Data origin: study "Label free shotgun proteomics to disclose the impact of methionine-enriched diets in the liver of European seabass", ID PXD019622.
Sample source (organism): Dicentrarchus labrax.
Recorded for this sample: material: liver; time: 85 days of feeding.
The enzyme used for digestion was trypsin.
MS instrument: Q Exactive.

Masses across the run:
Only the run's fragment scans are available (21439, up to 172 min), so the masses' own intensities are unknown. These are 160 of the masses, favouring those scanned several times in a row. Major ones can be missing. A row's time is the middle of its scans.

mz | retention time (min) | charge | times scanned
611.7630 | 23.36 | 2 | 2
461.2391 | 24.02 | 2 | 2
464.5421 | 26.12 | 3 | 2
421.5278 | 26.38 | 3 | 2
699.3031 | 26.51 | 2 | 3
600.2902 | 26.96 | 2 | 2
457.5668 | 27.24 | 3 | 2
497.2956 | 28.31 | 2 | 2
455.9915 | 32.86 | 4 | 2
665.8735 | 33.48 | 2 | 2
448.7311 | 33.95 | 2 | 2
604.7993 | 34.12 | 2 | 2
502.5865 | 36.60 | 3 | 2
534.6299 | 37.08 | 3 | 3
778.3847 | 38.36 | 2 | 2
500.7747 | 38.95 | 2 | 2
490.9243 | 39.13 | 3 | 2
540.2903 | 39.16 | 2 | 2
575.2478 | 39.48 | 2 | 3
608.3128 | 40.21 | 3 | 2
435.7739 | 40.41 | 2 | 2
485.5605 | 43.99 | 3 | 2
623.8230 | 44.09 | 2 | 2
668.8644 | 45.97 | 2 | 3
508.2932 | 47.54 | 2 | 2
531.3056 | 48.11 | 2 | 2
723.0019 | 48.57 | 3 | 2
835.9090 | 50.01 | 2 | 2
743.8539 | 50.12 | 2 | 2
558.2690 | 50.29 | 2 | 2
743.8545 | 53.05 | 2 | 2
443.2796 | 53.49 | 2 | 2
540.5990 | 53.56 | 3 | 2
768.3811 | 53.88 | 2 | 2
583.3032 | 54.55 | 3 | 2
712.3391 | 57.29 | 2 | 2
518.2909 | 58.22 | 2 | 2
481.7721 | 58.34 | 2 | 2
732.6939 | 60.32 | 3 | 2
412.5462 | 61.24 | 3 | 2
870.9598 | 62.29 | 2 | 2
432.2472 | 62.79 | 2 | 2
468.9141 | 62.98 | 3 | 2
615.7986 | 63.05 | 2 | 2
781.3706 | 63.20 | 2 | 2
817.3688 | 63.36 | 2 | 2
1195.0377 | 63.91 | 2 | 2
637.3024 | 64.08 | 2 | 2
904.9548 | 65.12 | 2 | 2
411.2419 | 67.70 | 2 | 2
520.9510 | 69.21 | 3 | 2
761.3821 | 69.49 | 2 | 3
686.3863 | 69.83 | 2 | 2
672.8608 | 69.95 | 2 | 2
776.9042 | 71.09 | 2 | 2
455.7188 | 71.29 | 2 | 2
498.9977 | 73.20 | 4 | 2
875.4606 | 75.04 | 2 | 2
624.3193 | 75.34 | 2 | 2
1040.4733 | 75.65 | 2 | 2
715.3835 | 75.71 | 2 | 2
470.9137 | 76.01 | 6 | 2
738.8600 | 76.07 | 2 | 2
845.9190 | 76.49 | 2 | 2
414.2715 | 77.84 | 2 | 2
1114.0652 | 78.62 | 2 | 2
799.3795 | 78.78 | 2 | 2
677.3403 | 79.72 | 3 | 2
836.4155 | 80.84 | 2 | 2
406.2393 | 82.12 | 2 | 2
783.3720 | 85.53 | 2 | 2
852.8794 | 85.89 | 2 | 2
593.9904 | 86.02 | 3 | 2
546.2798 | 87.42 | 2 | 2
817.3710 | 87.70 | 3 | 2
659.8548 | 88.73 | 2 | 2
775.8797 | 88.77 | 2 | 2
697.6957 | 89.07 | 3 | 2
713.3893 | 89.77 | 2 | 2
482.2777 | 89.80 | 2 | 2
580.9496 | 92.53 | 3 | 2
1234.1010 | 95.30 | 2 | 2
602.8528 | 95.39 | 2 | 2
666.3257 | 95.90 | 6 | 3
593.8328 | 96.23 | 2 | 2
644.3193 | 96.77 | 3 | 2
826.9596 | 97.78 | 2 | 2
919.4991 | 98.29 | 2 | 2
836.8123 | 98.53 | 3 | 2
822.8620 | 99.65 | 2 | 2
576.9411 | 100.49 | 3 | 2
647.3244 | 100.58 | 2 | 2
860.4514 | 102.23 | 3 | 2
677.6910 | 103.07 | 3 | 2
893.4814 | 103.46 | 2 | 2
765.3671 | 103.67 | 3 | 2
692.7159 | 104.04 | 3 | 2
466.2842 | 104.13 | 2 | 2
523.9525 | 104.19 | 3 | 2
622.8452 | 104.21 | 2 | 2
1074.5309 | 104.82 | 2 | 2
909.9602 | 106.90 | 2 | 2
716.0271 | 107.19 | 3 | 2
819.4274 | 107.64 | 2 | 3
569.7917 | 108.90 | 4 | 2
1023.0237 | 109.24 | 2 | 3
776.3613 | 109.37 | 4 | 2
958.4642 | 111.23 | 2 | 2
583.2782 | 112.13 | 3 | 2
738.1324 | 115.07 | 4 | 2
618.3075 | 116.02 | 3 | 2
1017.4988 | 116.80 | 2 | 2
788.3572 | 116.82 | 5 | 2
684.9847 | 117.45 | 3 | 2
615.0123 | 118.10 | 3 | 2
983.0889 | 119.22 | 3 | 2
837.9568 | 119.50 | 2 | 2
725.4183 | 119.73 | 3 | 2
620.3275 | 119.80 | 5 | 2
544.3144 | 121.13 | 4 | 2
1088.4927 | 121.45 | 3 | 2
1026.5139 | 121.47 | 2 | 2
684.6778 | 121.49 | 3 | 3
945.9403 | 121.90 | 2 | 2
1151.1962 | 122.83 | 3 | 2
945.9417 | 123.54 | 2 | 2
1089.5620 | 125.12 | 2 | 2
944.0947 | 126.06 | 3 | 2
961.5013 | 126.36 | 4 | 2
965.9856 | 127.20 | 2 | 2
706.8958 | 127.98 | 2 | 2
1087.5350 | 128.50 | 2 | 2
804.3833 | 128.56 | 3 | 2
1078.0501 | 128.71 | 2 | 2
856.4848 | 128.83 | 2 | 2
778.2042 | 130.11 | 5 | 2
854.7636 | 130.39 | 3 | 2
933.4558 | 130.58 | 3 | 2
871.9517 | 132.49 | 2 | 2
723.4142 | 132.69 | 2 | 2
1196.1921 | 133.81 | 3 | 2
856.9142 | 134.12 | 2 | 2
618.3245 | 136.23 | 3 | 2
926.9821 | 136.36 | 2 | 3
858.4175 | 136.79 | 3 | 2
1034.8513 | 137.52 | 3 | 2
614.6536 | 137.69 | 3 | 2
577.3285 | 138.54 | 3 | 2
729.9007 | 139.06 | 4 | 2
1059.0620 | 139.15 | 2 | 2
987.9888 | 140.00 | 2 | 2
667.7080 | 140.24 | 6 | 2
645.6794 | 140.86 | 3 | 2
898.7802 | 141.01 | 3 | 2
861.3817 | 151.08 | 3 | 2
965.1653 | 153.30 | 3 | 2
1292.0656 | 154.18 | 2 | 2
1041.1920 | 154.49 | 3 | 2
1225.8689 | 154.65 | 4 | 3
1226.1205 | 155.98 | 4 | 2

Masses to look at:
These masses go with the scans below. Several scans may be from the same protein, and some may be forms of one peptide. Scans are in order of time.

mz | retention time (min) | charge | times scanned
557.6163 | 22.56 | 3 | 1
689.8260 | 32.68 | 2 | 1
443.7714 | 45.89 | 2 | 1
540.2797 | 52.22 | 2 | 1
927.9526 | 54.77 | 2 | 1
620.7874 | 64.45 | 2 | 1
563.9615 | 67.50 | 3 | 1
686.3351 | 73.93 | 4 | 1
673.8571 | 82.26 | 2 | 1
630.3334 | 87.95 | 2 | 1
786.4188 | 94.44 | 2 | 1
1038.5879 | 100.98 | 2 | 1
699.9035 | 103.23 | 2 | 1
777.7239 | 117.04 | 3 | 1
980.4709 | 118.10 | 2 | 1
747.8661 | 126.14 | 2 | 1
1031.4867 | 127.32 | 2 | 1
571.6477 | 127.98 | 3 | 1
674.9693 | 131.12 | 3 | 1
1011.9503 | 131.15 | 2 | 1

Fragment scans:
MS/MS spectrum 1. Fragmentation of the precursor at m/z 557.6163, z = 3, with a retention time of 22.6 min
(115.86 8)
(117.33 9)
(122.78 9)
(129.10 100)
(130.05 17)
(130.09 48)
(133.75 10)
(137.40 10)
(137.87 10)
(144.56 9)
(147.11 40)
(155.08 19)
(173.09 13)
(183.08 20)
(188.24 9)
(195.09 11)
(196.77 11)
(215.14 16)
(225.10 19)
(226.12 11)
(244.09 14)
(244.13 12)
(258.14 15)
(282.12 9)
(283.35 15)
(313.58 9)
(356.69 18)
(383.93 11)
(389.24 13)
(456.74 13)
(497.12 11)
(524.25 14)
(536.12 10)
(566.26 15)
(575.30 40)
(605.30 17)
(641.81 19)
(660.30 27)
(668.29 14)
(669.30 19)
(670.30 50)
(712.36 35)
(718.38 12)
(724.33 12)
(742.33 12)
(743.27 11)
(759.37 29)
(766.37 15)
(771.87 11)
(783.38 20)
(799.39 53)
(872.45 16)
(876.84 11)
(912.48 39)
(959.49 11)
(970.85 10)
Peaks accounted for: 129.10 (y1-H2O) | 130.09 (y1-NH3) | 147.11 (y1) | 195.09 (int HG) | 225.10 (int SH) | 226.12 (b2-H2O) | 244.09 (int DQ) | 244.13 (b2) | 258.14 (y2-H2O) | 282.12 (int SHG) | 356.69 (y6(2+)) | 389.24 (y3) | 456.74 (y8(2+)) | 575.30 (y5) | 641.81 (b12(2+)) | 660.30 (b6) | 712.36 (y6) | 742.33 (b7-NH3) | 759.37 (b7) | 771.87 (y14(2+)) | 799.39 (y7) | 872.45 (b8) | 912.48 (y8) | 959.49 (b9)
Best candidate: KDQNSSVLSHGELEK (99%)
From: Myosin-9 (LOC127357124, A0A8C4IEF8)

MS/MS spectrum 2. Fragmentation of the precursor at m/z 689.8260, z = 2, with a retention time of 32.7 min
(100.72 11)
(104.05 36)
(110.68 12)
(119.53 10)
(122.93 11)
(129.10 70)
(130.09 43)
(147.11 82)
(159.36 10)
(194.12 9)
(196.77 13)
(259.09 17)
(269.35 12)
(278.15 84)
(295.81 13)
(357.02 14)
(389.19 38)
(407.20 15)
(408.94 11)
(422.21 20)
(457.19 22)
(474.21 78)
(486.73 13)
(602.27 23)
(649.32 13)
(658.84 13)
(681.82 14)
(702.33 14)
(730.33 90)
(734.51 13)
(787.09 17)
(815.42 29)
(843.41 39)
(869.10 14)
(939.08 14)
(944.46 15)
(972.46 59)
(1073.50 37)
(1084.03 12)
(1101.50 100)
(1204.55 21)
Peaks accounted for: 104.05 (immonium M) | 129.10 (y1-H2O) | 130.09 (y1-NH3) | 147.11 (y1) | 259.09 (int EE) | 278.15 (y2) | 389.19 (y3-H2O) | 407.20 (y3) | 422.21 (b7(2+)) | 457.19 (b4-NH3) | 474.21 (b4) | 486.73 (b8(2+)) | 602.27 (b5) | 649.32 (y5) | 730.33 (b6) | 815.42 (a7) | 843.41 (b7) | 944.46 (a8) | 972.46 (b8) | 1073.50 (a9) | 1101.50 (b9)
Best candidate: RAMDQQLEEMK (99%)
From: Myosin-9 (LOC127357124, A0A8C4IEF8)

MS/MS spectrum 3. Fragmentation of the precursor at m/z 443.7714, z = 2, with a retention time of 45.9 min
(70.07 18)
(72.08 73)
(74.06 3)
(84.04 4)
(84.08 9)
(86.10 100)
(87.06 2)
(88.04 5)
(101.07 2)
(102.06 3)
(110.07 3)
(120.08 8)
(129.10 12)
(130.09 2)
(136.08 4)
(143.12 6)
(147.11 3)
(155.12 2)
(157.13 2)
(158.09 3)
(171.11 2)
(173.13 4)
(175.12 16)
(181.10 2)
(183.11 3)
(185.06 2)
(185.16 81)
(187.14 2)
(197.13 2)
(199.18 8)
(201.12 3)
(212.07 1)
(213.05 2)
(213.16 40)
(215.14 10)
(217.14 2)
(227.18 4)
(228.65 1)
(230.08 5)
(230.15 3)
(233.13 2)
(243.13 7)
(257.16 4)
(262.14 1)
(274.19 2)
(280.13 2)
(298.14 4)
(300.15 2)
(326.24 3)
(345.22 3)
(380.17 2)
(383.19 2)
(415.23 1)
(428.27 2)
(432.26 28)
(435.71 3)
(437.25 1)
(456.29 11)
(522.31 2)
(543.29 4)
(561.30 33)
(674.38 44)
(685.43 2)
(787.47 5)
Peaks accounted for: 72.08 (immonium V) | 84.04 (immonium E-H2O) | 86.10 (immonium L/I) | 102.06 (immonium E) | 143.12 (int AV-CO) | 158.09 (y1-NH3) | 171.11 (int AV) | 175.12 (y1) | 185.16 (a2) | 199.18 (int LL-CO) | 213.16 (b2) | 215.14 (int LE-CO) | 227.18 (int LL) | 243.13 (int LE) | 257.16 (y2-NH3) | 274.19 (y2) | 326.24 (b3) | 345.22 (y3) | 415.23 (y4-NH3) | 432.26 (y4) | 543.29 (y5-H2O) | 561.30 (y5) | 674.38 (y6) | 787.47 (y7)
Best candidate: VLLESAVR (99%)
From: Cytoplasmic aconitate hydratase (A0A8C4E7S4)

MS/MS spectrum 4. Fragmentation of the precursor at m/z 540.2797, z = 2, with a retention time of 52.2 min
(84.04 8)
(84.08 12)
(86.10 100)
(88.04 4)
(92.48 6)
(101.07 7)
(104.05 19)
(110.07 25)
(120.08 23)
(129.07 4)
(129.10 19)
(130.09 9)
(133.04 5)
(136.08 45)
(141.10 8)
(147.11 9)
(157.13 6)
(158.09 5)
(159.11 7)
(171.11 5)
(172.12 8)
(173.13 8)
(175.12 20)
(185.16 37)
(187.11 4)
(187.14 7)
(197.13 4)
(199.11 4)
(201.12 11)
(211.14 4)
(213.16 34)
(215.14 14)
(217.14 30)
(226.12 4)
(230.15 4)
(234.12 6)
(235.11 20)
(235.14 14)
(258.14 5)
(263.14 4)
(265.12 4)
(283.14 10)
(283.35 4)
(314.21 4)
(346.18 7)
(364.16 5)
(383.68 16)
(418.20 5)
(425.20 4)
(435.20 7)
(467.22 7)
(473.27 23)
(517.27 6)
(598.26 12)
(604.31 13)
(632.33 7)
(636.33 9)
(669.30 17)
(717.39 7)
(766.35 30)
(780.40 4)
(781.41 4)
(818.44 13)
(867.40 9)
Peaks accounted for: 84.04 (immonium E-H2O) | 86.10 (immonium L/I) | 104.05 (immonium M) | 136.08 (immonium Y) | 158.09 (y1-NH3) | 171.11 (int TP-CO) | 175.12 (y1) | 185.16 (a2) | 187.14 (int LT-CO) | 197.13 (int LT-H2O) | 199.11 (int TP) | 213.16 (b2) | 215.14 (int LT) | 314.21 (b3) | 383.68 (y6(2+)) | 425.20 (y7-H2O(2+)) | 467.22 (y3) | 598.26 (y4) | 669.30 (y5) | 766.35 (y6) | 867.40 (y7)
Best candidate: VLTPAMYER (99%)
From: creatine kinase (CKB, A0A8C4EF99)

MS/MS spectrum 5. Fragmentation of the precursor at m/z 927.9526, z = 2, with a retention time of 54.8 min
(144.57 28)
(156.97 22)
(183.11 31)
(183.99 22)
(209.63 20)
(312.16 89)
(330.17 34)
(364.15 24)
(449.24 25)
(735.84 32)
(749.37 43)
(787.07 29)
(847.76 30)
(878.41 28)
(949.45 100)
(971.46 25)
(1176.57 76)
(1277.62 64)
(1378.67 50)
Peaks accounted for: 183.11 (b2-H2O) | 312.16 (b3-H2O) | 330.17 (b3) | 364.15 (int SEF) | 749.37 (y6) | 878.41 (y7) | 949.45 (y8) | 1176.57 (y10) | 1277.62 (y11) | 1378.67 (y12)
Best candidate: ISEFTTNLAEEEEKSK (90%)
From: Myosin-9 (LOC127357124, A0A8C4IEF8)

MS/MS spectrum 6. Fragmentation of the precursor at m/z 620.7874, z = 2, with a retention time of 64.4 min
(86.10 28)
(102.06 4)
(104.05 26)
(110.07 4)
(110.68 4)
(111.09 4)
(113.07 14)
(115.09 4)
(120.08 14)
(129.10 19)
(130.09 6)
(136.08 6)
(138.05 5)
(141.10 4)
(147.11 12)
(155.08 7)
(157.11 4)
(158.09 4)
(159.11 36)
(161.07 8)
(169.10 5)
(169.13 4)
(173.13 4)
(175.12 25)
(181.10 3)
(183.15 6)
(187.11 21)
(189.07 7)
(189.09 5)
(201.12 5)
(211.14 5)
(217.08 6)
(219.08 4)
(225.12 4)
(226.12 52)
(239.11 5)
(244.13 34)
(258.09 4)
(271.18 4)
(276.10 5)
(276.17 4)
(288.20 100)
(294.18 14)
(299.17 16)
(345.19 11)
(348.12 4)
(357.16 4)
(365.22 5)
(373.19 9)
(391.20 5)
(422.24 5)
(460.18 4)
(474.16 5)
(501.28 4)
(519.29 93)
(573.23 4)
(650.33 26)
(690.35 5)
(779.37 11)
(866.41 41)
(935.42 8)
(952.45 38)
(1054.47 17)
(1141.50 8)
Peaks accounted for: 102.06 (immonium E) | 104.05 (immonium M) | 120.08 (immonium F) | 129.10 (y1-H2O) | 130.09 (y1-NH3) | 147.11 (y1) | 155.08 (int PG) | 159.11 (a2) | 161.07 (int GM-CO) | 169.10 (b2-H2O) | 187.11 (b2) | 189.07 (int GM) | 189.09 (int SE-CO) | 217.08 (int SE) | 219.08 (int MS) | 226.12 (b3-H2O) | 244.13 (b3) | 258.09 (int SGM-H2O) | 276.10 (int SGM) | 276.17 (y2-H2O) | 294.18 (y2) | 348.12 (int MSE) | 357.16 (b4-H2O) | 365.22 (y3) | 373.19 (int PGAF) | 422.24 (y4) | 519.29 (y5) | 573.23 (b6-H2O) | 650.33 (y6) | 779.37 (y7) | 866.41 (y8) | 1054.47 (y10) | 1141.50 (y11)
Best candidate: VSGMSEMPGAFK (99%)
From: Myosin-9 (LOC127357124, A0A8C4IEF8)

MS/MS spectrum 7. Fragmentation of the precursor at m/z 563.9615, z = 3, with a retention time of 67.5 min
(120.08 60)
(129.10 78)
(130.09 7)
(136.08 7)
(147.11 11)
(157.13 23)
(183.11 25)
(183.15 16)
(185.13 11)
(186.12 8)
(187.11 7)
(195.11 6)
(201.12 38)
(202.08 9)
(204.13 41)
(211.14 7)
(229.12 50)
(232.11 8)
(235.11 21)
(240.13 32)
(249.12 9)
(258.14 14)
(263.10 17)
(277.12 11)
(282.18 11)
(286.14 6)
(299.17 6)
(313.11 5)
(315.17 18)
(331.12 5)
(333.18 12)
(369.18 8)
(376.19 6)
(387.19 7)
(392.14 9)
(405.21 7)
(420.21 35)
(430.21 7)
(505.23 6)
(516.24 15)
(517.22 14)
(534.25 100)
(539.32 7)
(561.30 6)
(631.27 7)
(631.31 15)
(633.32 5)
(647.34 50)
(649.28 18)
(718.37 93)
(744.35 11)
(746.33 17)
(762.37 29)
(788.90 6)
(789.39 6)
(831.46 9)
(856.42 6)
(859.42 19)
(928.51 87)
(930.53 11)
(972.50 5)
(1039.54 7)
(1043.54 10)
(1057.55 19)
Peaks accounted for: 120.08 (immonium F) | 129.10 (y1-H2O) | 130.09 (y1-NH3) | 147.11 (y1) | 157.13 (int IA-CO) | 183.15 (int PI-CO) | 185.13 (int IA) | 186.12 (y2-H2O) | 187.11 (y2-NH3) | 201.12 (a2) | 202.08 (int NS) | 204.13 (y2) | 211.14 (int PI) | 229.12 (b2) | 235.11 (int DF-CO) | 240.13 (int EK-H2O) | 249.12 (int FE-CO) | 258.14 (int EK) | 263.10 (int DF) | 277.12 (int FE) | 282.18 (int PIA) | 299.17 (int AIN) | 313.11 (int NSE-H2O) | 315.17 (y3-H2O) | 331.12 (int NSE) | 333.18 (y3) | 369.18 (int EKE-H2O) | 376.19 (b3) | 387.19 (int EKE) | 392.14 (int DFE) | 405.21 (int FEK) | 420.21 (y4) | 430.21 (b7(2+)) | 505.23 (b4) | 516.24 (y5-H2O) | 517.22 (y5-NH3) | 534.25 (y5) | 633.32 (b5) | 647.34 (y6) | 718.37 (y7) | 744.35 (b6-H2O) | 762.37 (b6) | 788.90 (y14(2+)) | 789.39 (y14(2+) iso1) | 831.46 (y8) | 859.42 (b7) | 928.51 (y9) | 972.50 (b8) | 1039.54 (y10-H2O) | 1043.54 (b9) | 1057.55 (y10)
Best candidate: IDFEKEPIAINSEGK (99%)
From: Cytoplasmic aconitate hydratase (A0A8C4E7S4)

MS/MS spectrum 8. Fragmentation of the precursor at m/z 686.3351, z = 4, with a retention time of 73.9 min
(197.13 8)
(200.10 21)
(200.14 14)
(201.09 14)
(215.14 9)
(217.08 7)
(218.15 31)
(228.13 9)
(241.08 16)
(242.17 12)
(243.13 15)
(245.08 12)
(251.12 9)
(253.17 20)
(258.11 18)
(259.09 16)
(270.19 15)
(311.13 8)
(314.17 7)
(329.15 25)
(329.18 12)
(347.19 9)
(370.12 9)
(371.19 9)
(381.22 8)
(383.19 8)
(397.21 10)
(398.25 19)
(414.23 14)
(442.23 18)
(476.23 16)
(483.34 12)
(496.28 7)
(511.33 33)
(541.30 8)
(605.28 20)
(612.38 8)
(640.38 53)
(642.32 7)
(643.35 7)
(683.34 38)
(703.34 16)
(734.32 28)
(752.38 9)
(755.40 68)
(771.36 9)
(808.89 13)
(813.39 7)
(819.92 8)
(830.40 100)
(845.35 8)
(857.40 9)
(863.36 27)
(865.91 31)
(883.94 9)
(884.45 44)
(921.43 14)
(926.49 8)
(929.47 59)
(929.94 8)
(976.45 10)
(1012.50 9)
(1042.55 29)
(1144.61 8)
Peaks accounted for: 200.14 (y2-H2O) | 201.09 (int EA) | 215.14 (int LE-CO) | 217.08 (int ED-CO) | 218.15 (y2) | 228.13 (int NL) | 241.08 (int EE-H2O) | 243.13 (int LE) | 245.08 (int ED) | 253.17 (b2-NH3) | 258.11 (int EQ) | 259.09 (int EE) | 270.19 (b2) | 329.18 (y3-H2O) | 347.19 (y3) | 371.19 (int QLE) | 381.22 (b3-NH3) | 398.25 (b3) | 476.23 (y4) | 483.34 (a4) | 511.33 (b4) | 605.28 (y5) | 612.38 (a5) | 640.38 (b5) | 734.32 (y6) | 755.40 (b6) | 808.89 (y13(2+)) | 819.92 (b13(2+)) | 845.35 (y7-H2O) | 857.40 (y14-NH3(2+)) | 863.36 (y7) | 865.91 (y14(2+)) | 883.94 (b14(2+)) | 884.45 (b7) | 921.43 (y15-NH3(2+)) | 929.94 (y15(2+)) | 976.45 (y8) | 1012.50 (b8)
Best candidate: LRQLEDEQNNLREQLEEEEEAK (99%)
From: Myosin-9 (LOC127357124, A0A8C4IEF8)

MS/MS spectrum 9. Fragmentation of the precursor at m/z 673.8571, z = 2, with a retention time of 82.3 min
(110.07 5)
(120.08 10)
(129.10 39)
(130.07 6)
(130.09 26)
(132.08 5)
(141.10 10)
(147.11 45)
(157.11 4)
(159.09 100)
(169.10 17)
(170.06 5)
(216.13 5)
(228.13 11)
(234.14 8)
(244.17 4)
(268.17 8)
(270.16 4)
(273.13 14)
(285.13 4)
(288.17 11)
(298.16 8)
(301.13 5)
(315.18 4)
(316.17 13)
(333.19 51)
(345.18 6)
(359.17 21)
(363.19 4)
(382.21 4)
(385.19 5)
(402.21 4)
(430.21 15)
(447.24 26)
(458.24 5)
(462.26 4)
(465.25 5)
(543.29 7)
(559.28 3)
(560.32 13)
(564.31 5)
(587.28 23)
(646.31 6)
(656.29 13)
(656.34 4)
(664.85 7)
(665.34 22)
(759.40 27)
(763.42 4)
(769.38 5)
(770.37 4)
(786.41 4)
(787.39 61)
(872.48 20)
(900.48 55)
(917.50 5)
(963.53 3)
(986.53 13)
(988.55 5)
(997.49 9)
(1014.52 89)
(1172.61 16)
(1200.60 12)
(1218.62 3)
Peaks accounted for: 129.10 (y1-H2O) | 130.09 (y1-NH3) | 147.11 (y1) | 159.09 (immonium W) | 228.13 (int LN) | 273.13 (int NW-CO) | 285.13 (b5-H2O(2+)) | 301.13 (int NW) | 315.18 (y2-H2O) | 316.17 (y2-NH3) | 333.19 (y2) | 359.17 (b3) | 430.21 (y3-NH3) | 447.24 (y3) | 458.24 (b4) | 543.29 (y4-NH3) | 559.28 (a5) | 560.32 (y4) | 587.28 (b5) | 656.29 (b6-H2O) | 664.85 (p-H2O(2+)) | 665.34 (p-NH3(2+)) | 759.40 (a7) | 769.38 (b7-H2O) | 770.37 (b7-NH3) | 787.39 (b7) | 872.48 (a8) | 900.48 (b8) | 986.53 (a9) | 988.55 (y8) | 997.49 (b9-NH3) | 1014.52 (b9) | 1172.61 (a10) | 1200.60 (b10)
Best candidate: RSDVESILNWK (99%)
From: Cytoplasmic aconitate hydratase (A0A8C4E7S4)

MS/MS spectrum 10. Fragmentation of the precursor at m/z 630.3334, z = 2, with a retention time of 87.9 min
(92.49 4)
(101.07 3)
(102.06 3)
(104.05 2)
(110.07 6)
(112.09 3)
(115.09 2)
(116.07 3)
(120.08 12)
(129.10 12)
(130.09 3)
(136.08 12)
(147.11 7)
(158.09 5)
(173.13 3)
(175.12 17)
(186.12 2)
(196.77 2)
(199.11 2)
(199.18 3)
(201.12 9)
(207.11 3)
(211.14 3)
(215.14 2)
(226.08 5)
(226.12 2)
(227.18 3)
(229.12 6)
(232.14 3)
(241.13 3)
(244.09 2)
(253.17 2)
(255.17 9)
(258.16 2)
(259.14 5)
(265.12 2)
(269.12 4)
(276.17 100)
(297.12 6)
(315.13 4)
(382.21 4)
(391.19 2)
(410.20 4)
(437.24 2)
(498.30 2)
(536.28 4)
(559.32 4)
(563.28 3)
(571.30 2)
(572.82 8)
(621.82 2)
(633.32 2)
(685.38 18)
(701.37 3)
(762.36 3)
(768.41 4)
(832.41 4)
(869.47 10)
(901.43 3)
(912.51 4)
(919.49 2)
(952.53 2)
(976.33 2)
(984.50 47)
Peaks accounted for: 102.06 (immonium E) | 112.09 (immonium R-NH3) | 158.09 (y1-NH3) | 175.12 (y1) | 199.18 (int LI-CO) | 201.12 (a2) | 227.18 (int LI) | 229.12 (b2) | 258.16 (y2-H2O) | 259.14 (y2-NH3) | 276.17 (y2) | 391.19 (y3) | 498.30 (b4) | 572.82 (y9(2+)) | 621.82 (p-NH3(2+)) | 633.32 (y5) | 762.36 (y6) | 869.47 (b7) | 901.43 (y7-NH3) | 984.50 (b8)
Best candidate: DLIRELEDTR (99%)
From: Myosin-9 (LOC127357124, A0A8C4IEF8)

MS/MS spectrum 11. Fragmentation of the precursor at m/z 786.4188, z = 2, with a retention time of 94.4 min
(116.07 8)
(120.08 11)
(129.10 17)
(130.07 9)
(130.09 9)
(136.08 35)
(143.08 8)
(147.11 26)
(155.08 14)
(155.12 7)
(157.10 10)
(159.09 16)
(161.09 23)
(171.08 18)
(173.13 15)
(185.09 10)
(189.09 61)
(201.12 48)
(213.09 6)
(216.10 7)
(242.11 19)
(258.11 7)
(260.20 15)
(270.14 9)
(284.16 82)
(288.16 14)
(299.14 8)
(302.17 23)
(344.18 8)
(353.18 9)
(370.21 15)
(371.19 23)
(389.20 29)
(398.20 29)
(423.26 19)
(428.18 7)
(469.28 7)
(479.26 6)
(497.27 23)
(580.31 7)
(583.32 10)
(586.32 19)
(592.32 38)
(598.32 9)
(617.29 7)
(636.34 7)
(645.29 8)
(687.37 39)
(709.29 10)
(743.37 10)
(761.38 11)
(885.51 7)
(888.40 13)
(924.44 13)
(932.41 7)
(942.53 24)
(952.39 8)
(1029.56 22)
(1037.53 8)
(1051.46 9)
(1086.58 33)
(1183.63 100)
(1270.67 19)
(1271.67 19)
Peaks accounted for: 129.10 (y1-H2O) | 130.09 (y1-NH3) | 136.08 (immonium Y) | 147.11 (y1) | 155.08 (int PG) | 157.10 (int GV) | 161.09 (a2) | 171.08 (b2-H2O) | 173.13 (int SL-CO) | 185.09 (int SP) | 189.09 (b2) | 201.12 (int SL) | 242.11 (int SPG) | 260.20 (y2) | 270.14 (int SLS-H2O) | 284.16 (b3-H2O) | 288.16 (int SLS) | 299.14 (int PGSG) | 302.17 (b3) | 371.19 (b4-H2O) | 389.20 (b4) | 398.20 (int PGSGV) | 423.26 (y3) | 428.18 (int TYY) | 497.27 (int PGSGVV) | 583.32 (y11-H2O(2+)) | 586.32 (y4) | 592.32 (y11(2+)) | 687.37 (y5) | 885.51 (y7) | 942.53 (y8) | 1029.56 (y9) | 1086.58 (y10) | 1183.63 (y11) | 1270.67 (y12) | 1271.67 (y12 iso1)
Best candidate: TSLSPGSGVVTYYLK (99%)
From: Cytoplasmic aconitate hydratase (A0A8C4E7S4)

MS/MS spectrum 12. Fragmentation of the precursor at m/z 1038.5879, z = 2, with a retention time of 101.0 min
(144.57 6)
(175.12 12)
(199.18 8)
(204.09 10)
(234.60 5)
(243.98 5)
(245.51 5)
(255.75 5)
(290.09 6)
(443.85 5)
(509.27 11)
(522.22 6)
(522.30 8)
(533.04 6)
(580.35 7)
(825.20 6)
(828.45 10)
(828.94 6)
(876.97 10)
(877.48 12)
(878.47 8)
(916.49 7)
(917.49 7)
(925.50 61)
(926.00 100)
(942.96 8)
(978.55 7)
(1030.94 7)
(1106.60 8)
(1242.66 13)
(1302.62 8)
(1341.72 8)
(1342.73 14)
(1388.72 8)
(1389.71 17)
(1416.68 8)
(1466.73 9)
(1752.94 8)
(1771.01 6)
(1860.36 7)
Peaks accounted for: 175.12 (y1) | 199.18 (a2) | 509.27 (int PPGSGI) | 522.30 (y4) | 828.45 (y15(2+)) | 876.97 (y16(2+)) | 877.48 (y16(2+) iso1) | 878.47 (y7) | 916.49 (y17-H2O(2+)) | 925.50 (y17(2+)) | 926.00 (y17(2+) iso1) | 1242.66 (y10) | 1341.72 (y11) | 1752.94 (y16)
Best candidate: IIPPGSGIVHQVNLEYLAR (90%)
From: Cytoplasmic aconitate hydratase (A0A8C4E7S4)

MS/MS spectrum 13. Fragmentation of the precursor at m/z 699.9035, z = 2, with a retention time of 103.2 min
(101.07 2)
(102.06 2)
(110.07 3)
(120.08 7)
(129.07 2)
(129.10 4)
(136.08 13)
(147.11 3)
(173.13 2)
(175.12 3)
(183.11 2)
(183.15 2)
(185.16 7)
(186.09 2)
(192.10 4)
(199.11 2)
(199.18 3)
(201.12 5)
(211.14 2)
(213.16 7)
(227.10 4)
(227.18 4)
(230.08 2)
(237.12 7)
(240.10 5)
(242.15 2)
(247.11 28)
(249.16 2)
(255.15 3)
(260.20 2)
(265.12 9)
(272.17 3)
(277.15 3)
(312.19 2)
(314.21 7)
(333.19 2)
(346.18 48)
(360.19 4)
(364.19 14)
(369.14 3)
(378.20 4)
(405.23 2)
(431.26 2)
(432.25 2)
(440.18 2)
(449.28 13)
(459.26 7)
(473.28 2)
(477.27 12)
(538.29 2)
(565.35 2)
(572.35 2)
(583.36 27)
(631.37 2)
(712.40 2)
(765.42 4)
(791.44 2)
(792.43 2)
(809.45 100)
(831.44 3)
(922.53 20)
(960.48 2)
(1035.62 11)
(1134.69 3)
Peaks accounted for: 102.06 (immonium E) | 136.08 (immonium Y) | 173.13 (int TV-CO) | 175.12 (y1) | 183.11 (int TV-H2O) | 183.15 (int IP-CO) | 185.16 (int VI-CO) | 199.11 (int TP) | 199.18 (int II-CO) | 201.12 (int TV) | 211.14 (int IP) | 213.16 (int VI) | 227.10 (int PE) | 227.18 (int II) | 237.12 (a2) | 247.11 (b2-H2O) | 255.15 (y2-NH3) | 265.12 (b2) | 272.17 (y2) | 312.19 (int PLT) | 314.21 (int TVI) | 346.18 (b3-H2O) | 364.19 (b3) | 405.23 (y7(2+)) | 449.28 (a4) | 459.26 (b4-H2O) | 477.27 (b4) | 538.29 (int PEPLT) | 565.35 (y5-H2O) | 572.35 (b5-H2O) | 583.36 (y5) | 712.40 (y6) | 791.44 (y7-H2O) | 792.43 (y7-NH3) | 809.45 (y7) | 922.53 (y8) | 1035.62 (y9) | 1134.69 (y10)
Best candidate: YTVIIPEPLTPR (99%)
From: Cytoplasmic aconitate hydratase (A0A8C4E7S4)

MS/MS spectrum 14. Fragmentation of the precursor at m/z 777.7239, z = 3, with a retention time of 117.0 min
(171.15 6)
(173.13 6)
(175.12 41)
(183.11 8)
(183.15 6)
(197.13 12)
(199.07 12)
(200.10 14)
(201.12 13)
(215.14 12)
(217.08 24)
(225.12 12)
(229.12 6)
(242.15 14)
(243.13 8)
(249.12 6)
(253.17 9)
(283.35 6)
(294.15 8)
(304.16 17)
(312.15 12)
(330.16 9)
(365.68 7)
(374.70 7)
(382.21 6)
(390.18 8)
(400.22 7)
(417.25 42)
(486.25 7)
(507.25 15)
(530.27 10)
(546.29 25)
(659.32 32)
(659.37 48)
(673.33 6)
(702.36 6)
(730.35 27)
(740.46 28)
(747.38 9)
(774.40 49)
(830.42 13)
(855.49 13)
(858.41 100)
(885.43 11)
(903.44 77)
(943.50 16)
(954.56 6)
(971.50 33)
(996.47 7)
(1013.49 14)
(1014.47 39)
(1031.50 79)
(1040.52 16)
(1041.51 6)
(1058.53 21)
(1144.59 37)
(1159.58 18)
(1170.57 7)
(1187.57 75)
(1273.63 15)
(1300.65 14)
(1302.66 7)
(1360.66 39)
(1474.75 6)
Peaks accounted for: 173.13 (int LS-CO) | 175.12 (y1) | 183.11 (int LS-H2O) | 199.07 (int SE-H2O) | 200.10 (int AQ) | 201.12 (int LS) | 215.14 (int EL-CO) | 217.08 (int SE) | 225.12 (int EL-H2O) | 229.12 (int DL) | 242.15 (int QL) | 243.13 (int EL) | 253.17 (b2-NH3) | 304.16 (y2) | 330.16 (b5(2+)) | 365.68 (b6(2+)) | 382.21 (b3-NH3) | 400.22 (y3-NH3) | 417.25 (y3) | 486.25 (b8(2+)) | 507.25 (y8-H2O(2+)) | 530.27 (b4) | 546.29 (y4) | 659.32 (b5) | 659.37 (y5) | 702.36 (a6) | 730.35 (b6) | 774.40 (y6) | 830.42 (a7) | 858.41 (b7) | 885.43 (y7-H2O) | 903.44 (y7) | 943.50 (a8) | 971.50 (b8) | 1013.49 (y8-H2O) | 1014.47 (y8-NH3) | 1031.50 (y8) | 1040.52 (b9-H2O) | 1041.51 (b9-NH3) | 1058.53 (b9) | 1144.59 (y9) | 1159.58 (a10) | 1187.57 (b10) | 1273.63 (y10) | 1300.65 (b11) | 1360.66 (y11)
Best candidate: IREMEAQLSELQEDLELER (99%)
From: Myosin-9 (LOC127357124, A0A8C4IEF8)

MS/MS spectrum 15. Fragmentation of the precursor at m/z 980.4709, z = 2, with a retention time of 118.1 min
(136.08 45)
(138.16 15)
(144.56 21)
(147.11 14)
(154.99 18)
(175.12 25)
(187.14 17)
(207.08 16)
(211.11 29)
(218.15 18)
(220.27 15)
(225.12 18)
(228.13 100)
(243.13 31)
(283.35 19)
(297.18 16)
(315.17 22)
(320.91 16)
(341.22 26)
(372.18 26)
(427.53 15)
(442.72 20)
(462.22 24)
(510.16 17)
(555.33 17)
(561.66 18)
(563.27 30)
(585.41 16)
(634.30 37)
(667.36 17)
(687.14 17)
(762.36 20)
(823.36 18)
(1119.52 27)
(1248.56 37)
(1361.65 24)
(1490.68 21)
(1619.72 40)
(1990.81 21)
Peaks accounted for: 147.11 (y1) | 211.11 (b2-NH3) | 218.15 (y2) | 225.12 (int LE-H2O) | 228.13 (b2) | 243.13 (int LE) | 315.17 (y3-H2O) | 341.22 (b3) | 372.18 (int LEE) | 462.22 (y4) | 563.27 (y5) | 634.30 (y6) | 762.36 (y7) | 1119.52 (y10) | 1248.56 (y11) | 1361.65 (y12) | 1490.68 (y13) | 1619.72 (y14)
Best candidate: VQLEELEDELQATEDAK (99%)
From: a variant or close relative of Myosin-9 (LOC127357124, A0A8C4IEF8)

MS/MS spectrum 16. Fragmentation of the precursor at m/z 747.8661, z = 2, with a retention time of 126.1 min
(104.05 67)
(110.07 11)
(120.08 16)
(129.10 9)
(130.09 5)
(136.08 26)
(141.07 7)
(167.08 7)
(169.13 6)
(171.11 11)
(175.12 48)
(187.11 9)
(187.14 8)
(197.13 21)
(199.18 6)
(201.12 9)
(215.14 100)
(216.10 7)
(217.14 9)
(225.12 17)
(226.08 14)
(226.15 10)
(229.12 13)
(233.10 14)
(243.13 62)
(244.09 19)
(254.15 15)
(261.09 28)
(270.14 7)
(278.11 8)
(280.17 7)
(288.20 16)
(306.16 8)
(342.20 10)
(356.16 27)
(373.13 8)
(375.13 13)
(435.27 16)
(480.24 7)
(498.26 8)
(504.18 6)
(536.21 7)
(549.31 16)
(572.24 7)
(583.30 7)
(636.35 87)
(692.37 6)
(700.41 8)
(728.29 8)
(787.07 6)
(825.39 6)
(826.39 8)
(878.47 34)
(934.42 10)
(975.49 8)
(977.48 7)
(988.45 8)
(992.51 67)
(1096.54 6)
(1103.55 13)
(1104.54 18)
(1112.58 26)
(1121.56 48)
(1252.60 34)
Peaks accounted for: 104.05 (immonium M) | 120.08 (immonium F) | 175.12 (y1) | 201.12 (int LS) | 215.14 (a2) | 216.10 (int EN-CO) | 225.12 (b2-H2O) | 226.08 (int EN-H2O) | 233.10 (int ME-CO) | 243.13 (b2) | 244.09 (int EN) | 261.09 (int ME) | 288.20 (y2) | 356.16 (b3-H2O) | 373.13 (int ENE) | 375.13 (int MEN) | 435.27 (y3) | 504.18 (int MENE) | 549.31 (y4) | 636.35 (y5) | 728.29 (b6-H2O) | 878.47 (y7) | 975.49 (y8-NH3) | 992.51 (y8) | 1103.55 (y9-H2O) | 1121.56 (y9) | 1252.60 (y10)
Best candidate: ELMENELSNFLR (99%)
From: Protein S100 (s100a10a, A0A8P4GI59)

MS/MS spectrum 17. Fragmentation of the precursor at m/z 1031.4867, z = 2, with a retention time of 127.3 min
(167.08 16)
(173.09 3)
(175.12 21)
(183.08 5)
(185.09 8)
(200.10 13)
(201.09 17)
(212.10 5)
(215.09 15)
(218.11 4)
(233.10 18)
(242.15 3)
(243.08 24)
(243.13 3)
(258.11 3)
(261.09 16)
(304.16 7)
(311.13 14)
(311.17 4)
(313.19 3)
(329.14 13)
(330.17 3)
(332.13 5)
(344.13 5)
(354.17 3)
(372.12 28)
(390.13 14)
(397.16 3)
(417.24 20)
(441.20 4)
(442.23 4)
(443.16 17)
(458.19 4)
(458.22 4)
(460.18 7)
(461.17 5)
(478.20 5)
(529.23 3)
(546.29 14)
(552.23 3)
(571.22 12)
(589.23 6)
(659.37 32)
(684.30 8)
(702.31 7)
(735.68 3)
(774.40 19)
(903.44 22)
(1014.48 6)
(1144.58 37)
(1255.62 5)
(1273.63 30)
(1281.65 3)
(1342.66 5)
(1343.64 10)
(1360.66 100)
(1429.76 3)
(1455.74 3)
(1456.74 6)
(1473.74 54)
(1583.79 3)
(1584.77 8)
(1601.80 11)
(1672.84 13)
Against scan 14, this peptide measures about 269.19 Da lighter. The peaks in common include scan 14's y3, y4, y5, y6, y7, y9, y10 and y11. Shifted by that mass: scan 14's b5 to 390.13 (b3 here), b6 to 461.17 (b4 here), b7 to 589.23 (b5 here), b8 to 702.31 (b6 here).
Peaks accounted for: 173.09 (int EA-CO) | 175.12 (y1) | 183.08 (int EA-H2O) | 200.10 (int AQ) | 201.09 (int EA) | 233.10 (a2) | 242.15 (int QL) | 243.08 (b2-H2O) | 243.13 (int EL) | 258.11 (int QE) | 261.09 (b2) | 304.16 (y2) | 311.13 (int EAQ-H2O) | 313.19 (int AQL) | 329.14 (int EAQ) | 330.17 (int LSE) | 332.13 (int MEA) | 372.12 (b3-H2O) | 390.13 (b3) | 417.24 (y3) | 442.23 (int EAQL) | 443.16 (b4-H2O) | 458.22 (int QLSE) | 460.18 (int MEAQ) | 461.17 (b4) | 546.29 (y4) | 571.22 (b5-H2O) | 589.23 (b5) | 659.37 (y5) | 684.30 (b6-H2O) | 702.31 (b6) | 774.40 (y6) | 903.44 (y7) | 1014.48 (y8-NH3) | 1144.58 (y9) | 1255.62 (y10-H2O) | 1273.63 (y10) | 1343.64 (y11-NH3) | 1360.66 (y11) | 1455.74 (y12-H2O) | 1456.74 (y12-H2O iso1) | 1473.74 (y12) | 1583.79 (y13-H2O) | 1584.77 (y13-NH3) | 1601.80 (y13) | 1672.84 (y14)
Best candidate: EMEAQLSELQEDLELER (99%)
From: Myosin-9 (LOC127357124, A0A8C4IEF8)

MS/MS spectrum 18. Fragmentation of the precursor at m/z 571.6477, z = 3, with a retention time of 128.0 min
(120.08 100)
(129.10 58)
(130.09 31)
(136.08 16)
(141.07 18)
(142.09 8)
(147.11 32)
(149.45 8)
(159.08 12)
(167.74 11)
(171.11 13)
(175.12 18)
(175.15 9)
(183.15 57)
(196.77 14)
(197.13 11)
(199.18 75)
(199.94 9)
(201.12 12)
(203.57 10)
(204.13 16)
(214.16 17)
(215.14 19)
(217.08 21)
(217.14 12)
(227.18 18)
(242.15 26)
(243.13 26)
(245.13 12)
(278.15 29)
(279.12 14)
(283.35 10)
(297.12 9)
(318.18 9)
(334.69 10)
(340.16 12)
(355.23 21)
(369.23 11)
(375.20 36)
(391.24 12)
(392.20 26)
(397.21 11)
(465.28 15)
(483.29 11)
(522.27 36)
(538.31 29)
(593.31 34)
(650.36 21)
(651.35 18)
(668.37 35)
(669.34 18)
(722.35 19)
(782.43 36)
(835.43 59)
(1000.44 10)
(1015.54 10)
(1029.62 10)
Peaks accounted for: 120.08 (immonium F) | 129.10 (y1-H2O) | 130.09 (y1-NH3) | 147.11 (y1) | 199.18 (int LL-CO) | 204.13 (y2) | 214.16 (a2) | 215.14 (int LE-CO) | 227.18 (int LL) | 242.15 (b2) | 243.13 (int LE) | 318.18 (y3) | 355.23 (b3) | 375.20 (y4) | 465.28 (b4-H2O) | 483.29 (b4) | 522.27 (y5) | 593.31 (y6) | 650.36 (b6-H2O) | 651.35 (b6-NH3) | 668.37 (b6) | 722.35 (y7) | 835.43 (y8)
Best candidate: QLLQANPILEAFGNGK (99%)
From: Myosin-9 (LOC127357124, A0A8C4IEF8)

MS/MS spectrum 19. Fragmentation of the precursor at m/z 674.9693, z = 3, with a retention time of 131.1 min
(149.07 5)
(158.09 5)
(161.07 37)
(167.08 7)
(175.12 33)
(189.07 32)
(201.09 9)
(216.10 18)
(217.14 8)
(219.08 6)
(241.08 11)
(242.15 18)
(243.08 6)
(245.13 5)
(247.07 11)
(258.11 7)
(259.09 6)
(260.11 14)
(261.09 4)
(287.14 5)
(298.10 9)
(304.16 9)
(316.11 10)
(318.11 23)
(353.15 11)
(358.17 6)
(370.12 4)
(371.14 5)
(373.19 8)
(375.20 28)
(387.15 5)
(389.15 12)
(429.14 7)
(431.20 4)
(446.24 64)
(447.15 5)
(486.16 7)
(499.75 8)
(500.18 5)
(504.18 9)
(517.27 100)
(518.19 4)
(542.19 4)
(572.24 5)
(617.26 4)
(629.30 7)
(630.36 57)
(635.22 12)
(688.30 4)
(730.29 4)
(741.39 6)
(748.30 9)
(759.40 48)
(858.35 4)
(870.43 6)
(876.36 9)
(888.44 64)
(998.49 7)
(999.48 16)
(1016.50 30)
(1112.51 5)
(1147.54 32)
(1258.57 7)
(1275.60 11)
Peaks accounted for: 158.09 (y1-NH3) | 161.07 (a2) | 175.12 (y1) | 189.07 (b2) | 201.09 (int EA) | 217.14 (int ML-CO) | 219.08 (int DM-CO) | 241.08 (int EE-H2O) | 242.15 (int LQ) | 243.08 (int ME-H2O) | 245.13 (int ML) | 247.07 (int DM) | 258.11 (int QE) | 259.09 (int EE) | 260.11 (int QM) | 261.09 (int ME) | 287.14 (y2-NH3) | 298.10 (int EAD-H2O) | 304.16 (y2) | 316.11 (int EAD) | 318.11 (b3) | 358.17 (y3-NH3) | 371.14 (b4-H2O) | 373.19 (int MLQ) | 375.20 (y3) | 387.15 (int QEE) | 389.15 (b4) | 431.20 (int ADML) | 446.24 (y4) | 447.15 (int MEAD) | 486.16 (b5-H2O) | 499.75 (y9-H2O(2+)) | 504.18 (b5) | 517.27 (y5) | 518.19 (int MQEE) | 629.30 (y11-H2O(2+)) | 630.36 (y6) | 635.22 (b6) | 730.29 (b7-H2O) | 741.39 (y7-H2O) | 748.30 (b7) | 759.40 (y7) | 858.35 (b8-H2O) | 870.43 (y8-H2O) | 876.36 (b8) | 888.44 (y8) | 998.49 (y9-H2O) | 999.48 (y9-NH3) | 1016.50 (y9) | 1147.54 (y10) | 1258.57 (y11-NH3) | 1275.60 (y11)
Best candidate: GMEADMLQMQEELAAAER (99%)
From: Myosin-9 (LOC127357124, A0A8C4IEF8)

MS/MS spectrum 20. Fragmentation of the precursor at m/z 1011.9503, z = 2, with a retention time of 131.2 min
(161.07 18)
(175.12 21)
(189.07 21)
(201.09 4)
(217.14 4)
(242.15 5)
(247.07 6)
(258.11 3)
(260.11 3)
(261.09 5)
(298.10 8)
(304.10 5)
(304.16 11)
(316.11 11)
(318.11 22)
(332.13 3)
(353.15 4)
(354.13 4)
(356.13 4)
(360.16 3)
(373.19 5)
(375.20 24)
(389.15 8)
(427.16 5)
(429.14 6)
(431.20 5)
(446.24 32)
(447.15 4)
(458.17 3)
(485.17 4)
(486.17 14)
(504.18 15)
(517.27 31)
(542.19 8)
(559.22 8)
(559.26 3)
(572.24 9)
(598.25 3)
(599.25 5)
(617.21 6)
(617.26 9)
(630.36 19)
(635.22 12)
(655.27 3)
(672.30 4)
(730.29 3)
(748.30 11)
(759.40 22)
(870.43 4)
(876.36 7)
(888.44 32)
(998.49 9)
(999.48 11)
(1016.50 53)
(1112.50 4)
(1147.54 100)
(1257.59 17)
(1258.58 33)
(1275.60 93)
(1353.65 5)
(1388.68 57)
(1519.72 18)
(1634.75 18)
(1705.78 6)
Same neutral mass as scan 19, at another charge and at about the same time. The peaks in common include scan 19's y4, y5, y6, y7, y8, y9, y10 and y11.
Peaks accounted for: 161.07 (a2) | 175.12 (y1) | 189.07 (b2) | 201.09 (int EA) | 242.15 (int LQ) | 247.07 (int DM) | 258.11 (int QE) | 260.11 (int QM) | 261.09 (int ME) | 298.10 (int EAD-H2O) | 304.16 (y2) | 316.11 (int EAD) | 318.11 (b3) | 332.13 (int MEA) | 360.16 (int DML) | 373.19 (int MLQ) | 375.20 (y3) | 389.15 (b4) | 431.20 (int ADML) | 446.24 (y4) | 447.15 (int MEAD) | 486.17 (b5-H2O) | 504.18 (b5) | 517.27 (y5) | 617.21 (b6-H2O) | 630.36 (y6) | 635.22 (b6) | 730.29 (b7-H2O) | 748.30 (b7) | 759.40 (y7) | 870.43 (y8-H2O) | 876.36 (b8) | 888.44 (y8) | 998.49 (y9-H2O) | 999.48 (y9-NH3) | 1016.50 (y9) | 1147.54 (y10) | 1257.59 (y11-H2O) | 1258.58 (y11-NH3) | 1275.60 (y11) | 1388.68 (y12) | 1519.72 (y13) | 1634.75 (y14) | 1705.78 (y15)
Best candidate: GMEADMLQMQEELAAAER (99%)
From: Myosin-9 (LOC127357124, A0A8C4IEF8)

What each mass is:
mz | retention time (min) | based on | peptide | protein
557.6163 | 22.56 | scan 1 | KDQNSSVLSHGELEK | Myosin-9 (A0A8C4IEF8)
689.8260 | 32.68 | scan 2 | RAMDQQLEEMK | Myosin-9 (A0A8C4IEF8)
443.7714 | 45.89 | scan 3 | VLLESAVR | Cytoplasmic aconitate hydratase (A0A8C4E7S4)
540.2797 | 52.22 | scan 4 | VLTPAMYER | CKB
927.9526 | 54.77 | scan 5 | ISEFTTNLAEEEEKSK | Myosin-9 (A0A8C4IEF8)
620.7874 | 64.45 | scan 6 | VSGMSEMPGAFK | Myosin-9 (A0A8C4IEF8)
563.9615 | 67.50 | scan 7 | IDFEKEPIAINSEGK | Cytoplasmic aconitate hydratase (A0A8C4E7S4)
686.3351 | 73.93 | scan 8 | LRQLEDEQNNLREQLEEEEEAK | Myosin-9 (A0A8C4IEF8)
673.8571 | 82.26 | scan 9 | RSDVESILNWK | Cytoplasmic aconitate hydratase (A0A8C4E7S4)
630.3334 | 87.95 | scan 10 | DLIRELEDTR | Myosin-9 (A0A8C4IEF8)
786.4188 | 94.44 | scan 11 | TSLSPGSGVVTYYLK | Cytoplasmic aconitate hydratase (A0A8C4E7S4)
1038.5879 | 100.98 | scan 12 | IIPPGSGIVHQVNLEYLAR | Cytoplasmic aconitate hydratase (A0A8C4E7S4)
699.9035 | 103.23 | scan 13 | YTVIIPEPLTPR | Cytoplasmic aconitate hydratase (A0A8C4E7S4)
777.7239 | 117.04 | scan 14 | IREMEAQLSELQEDLELER | Myosin-9 (A0A8C4IEF8)
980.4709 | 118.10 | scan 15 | VQLEELEDELQATEDAK | a variant or close relative of Myosin-9 (A0A8C4IEF8)
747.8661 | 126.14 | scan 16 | ELMENELSNFLR | s100a10a
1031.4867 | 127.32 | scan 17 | EMEAQLSELQEDLELER | Myosin-9 (A0A8C4IEF8)
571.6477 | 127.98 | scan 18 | QLLQANPILEAFGNGK | Myosin-9 (A0A8C4IEF8)
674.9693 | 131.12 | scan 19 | GMEADMLQMQEELAAAER | Myosin-9 (A0A8C4IEF8)
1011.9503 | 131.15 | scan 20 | GMEADMLQMQEELAAAER | Myosin-9 (A0A8C4IEF8)

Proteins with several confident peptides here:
- Scans 1, 2, 5, 6, 8, 10, 14, 15, 17, 18, 19 and 20: 11 peptides of Myosin-9 (LOC127357124, A0A8C4IEF8) or of its close relatives.
- Scans 3, 7, 9, 11, 12 and 13: 6 peptides of Cytoplasmic aconitate hydratase (A0A8C4E7S4). These scans cover residues 45-52, 61-71, 186-204, 485-499, 584-598 and 851-862 of its 906 residues.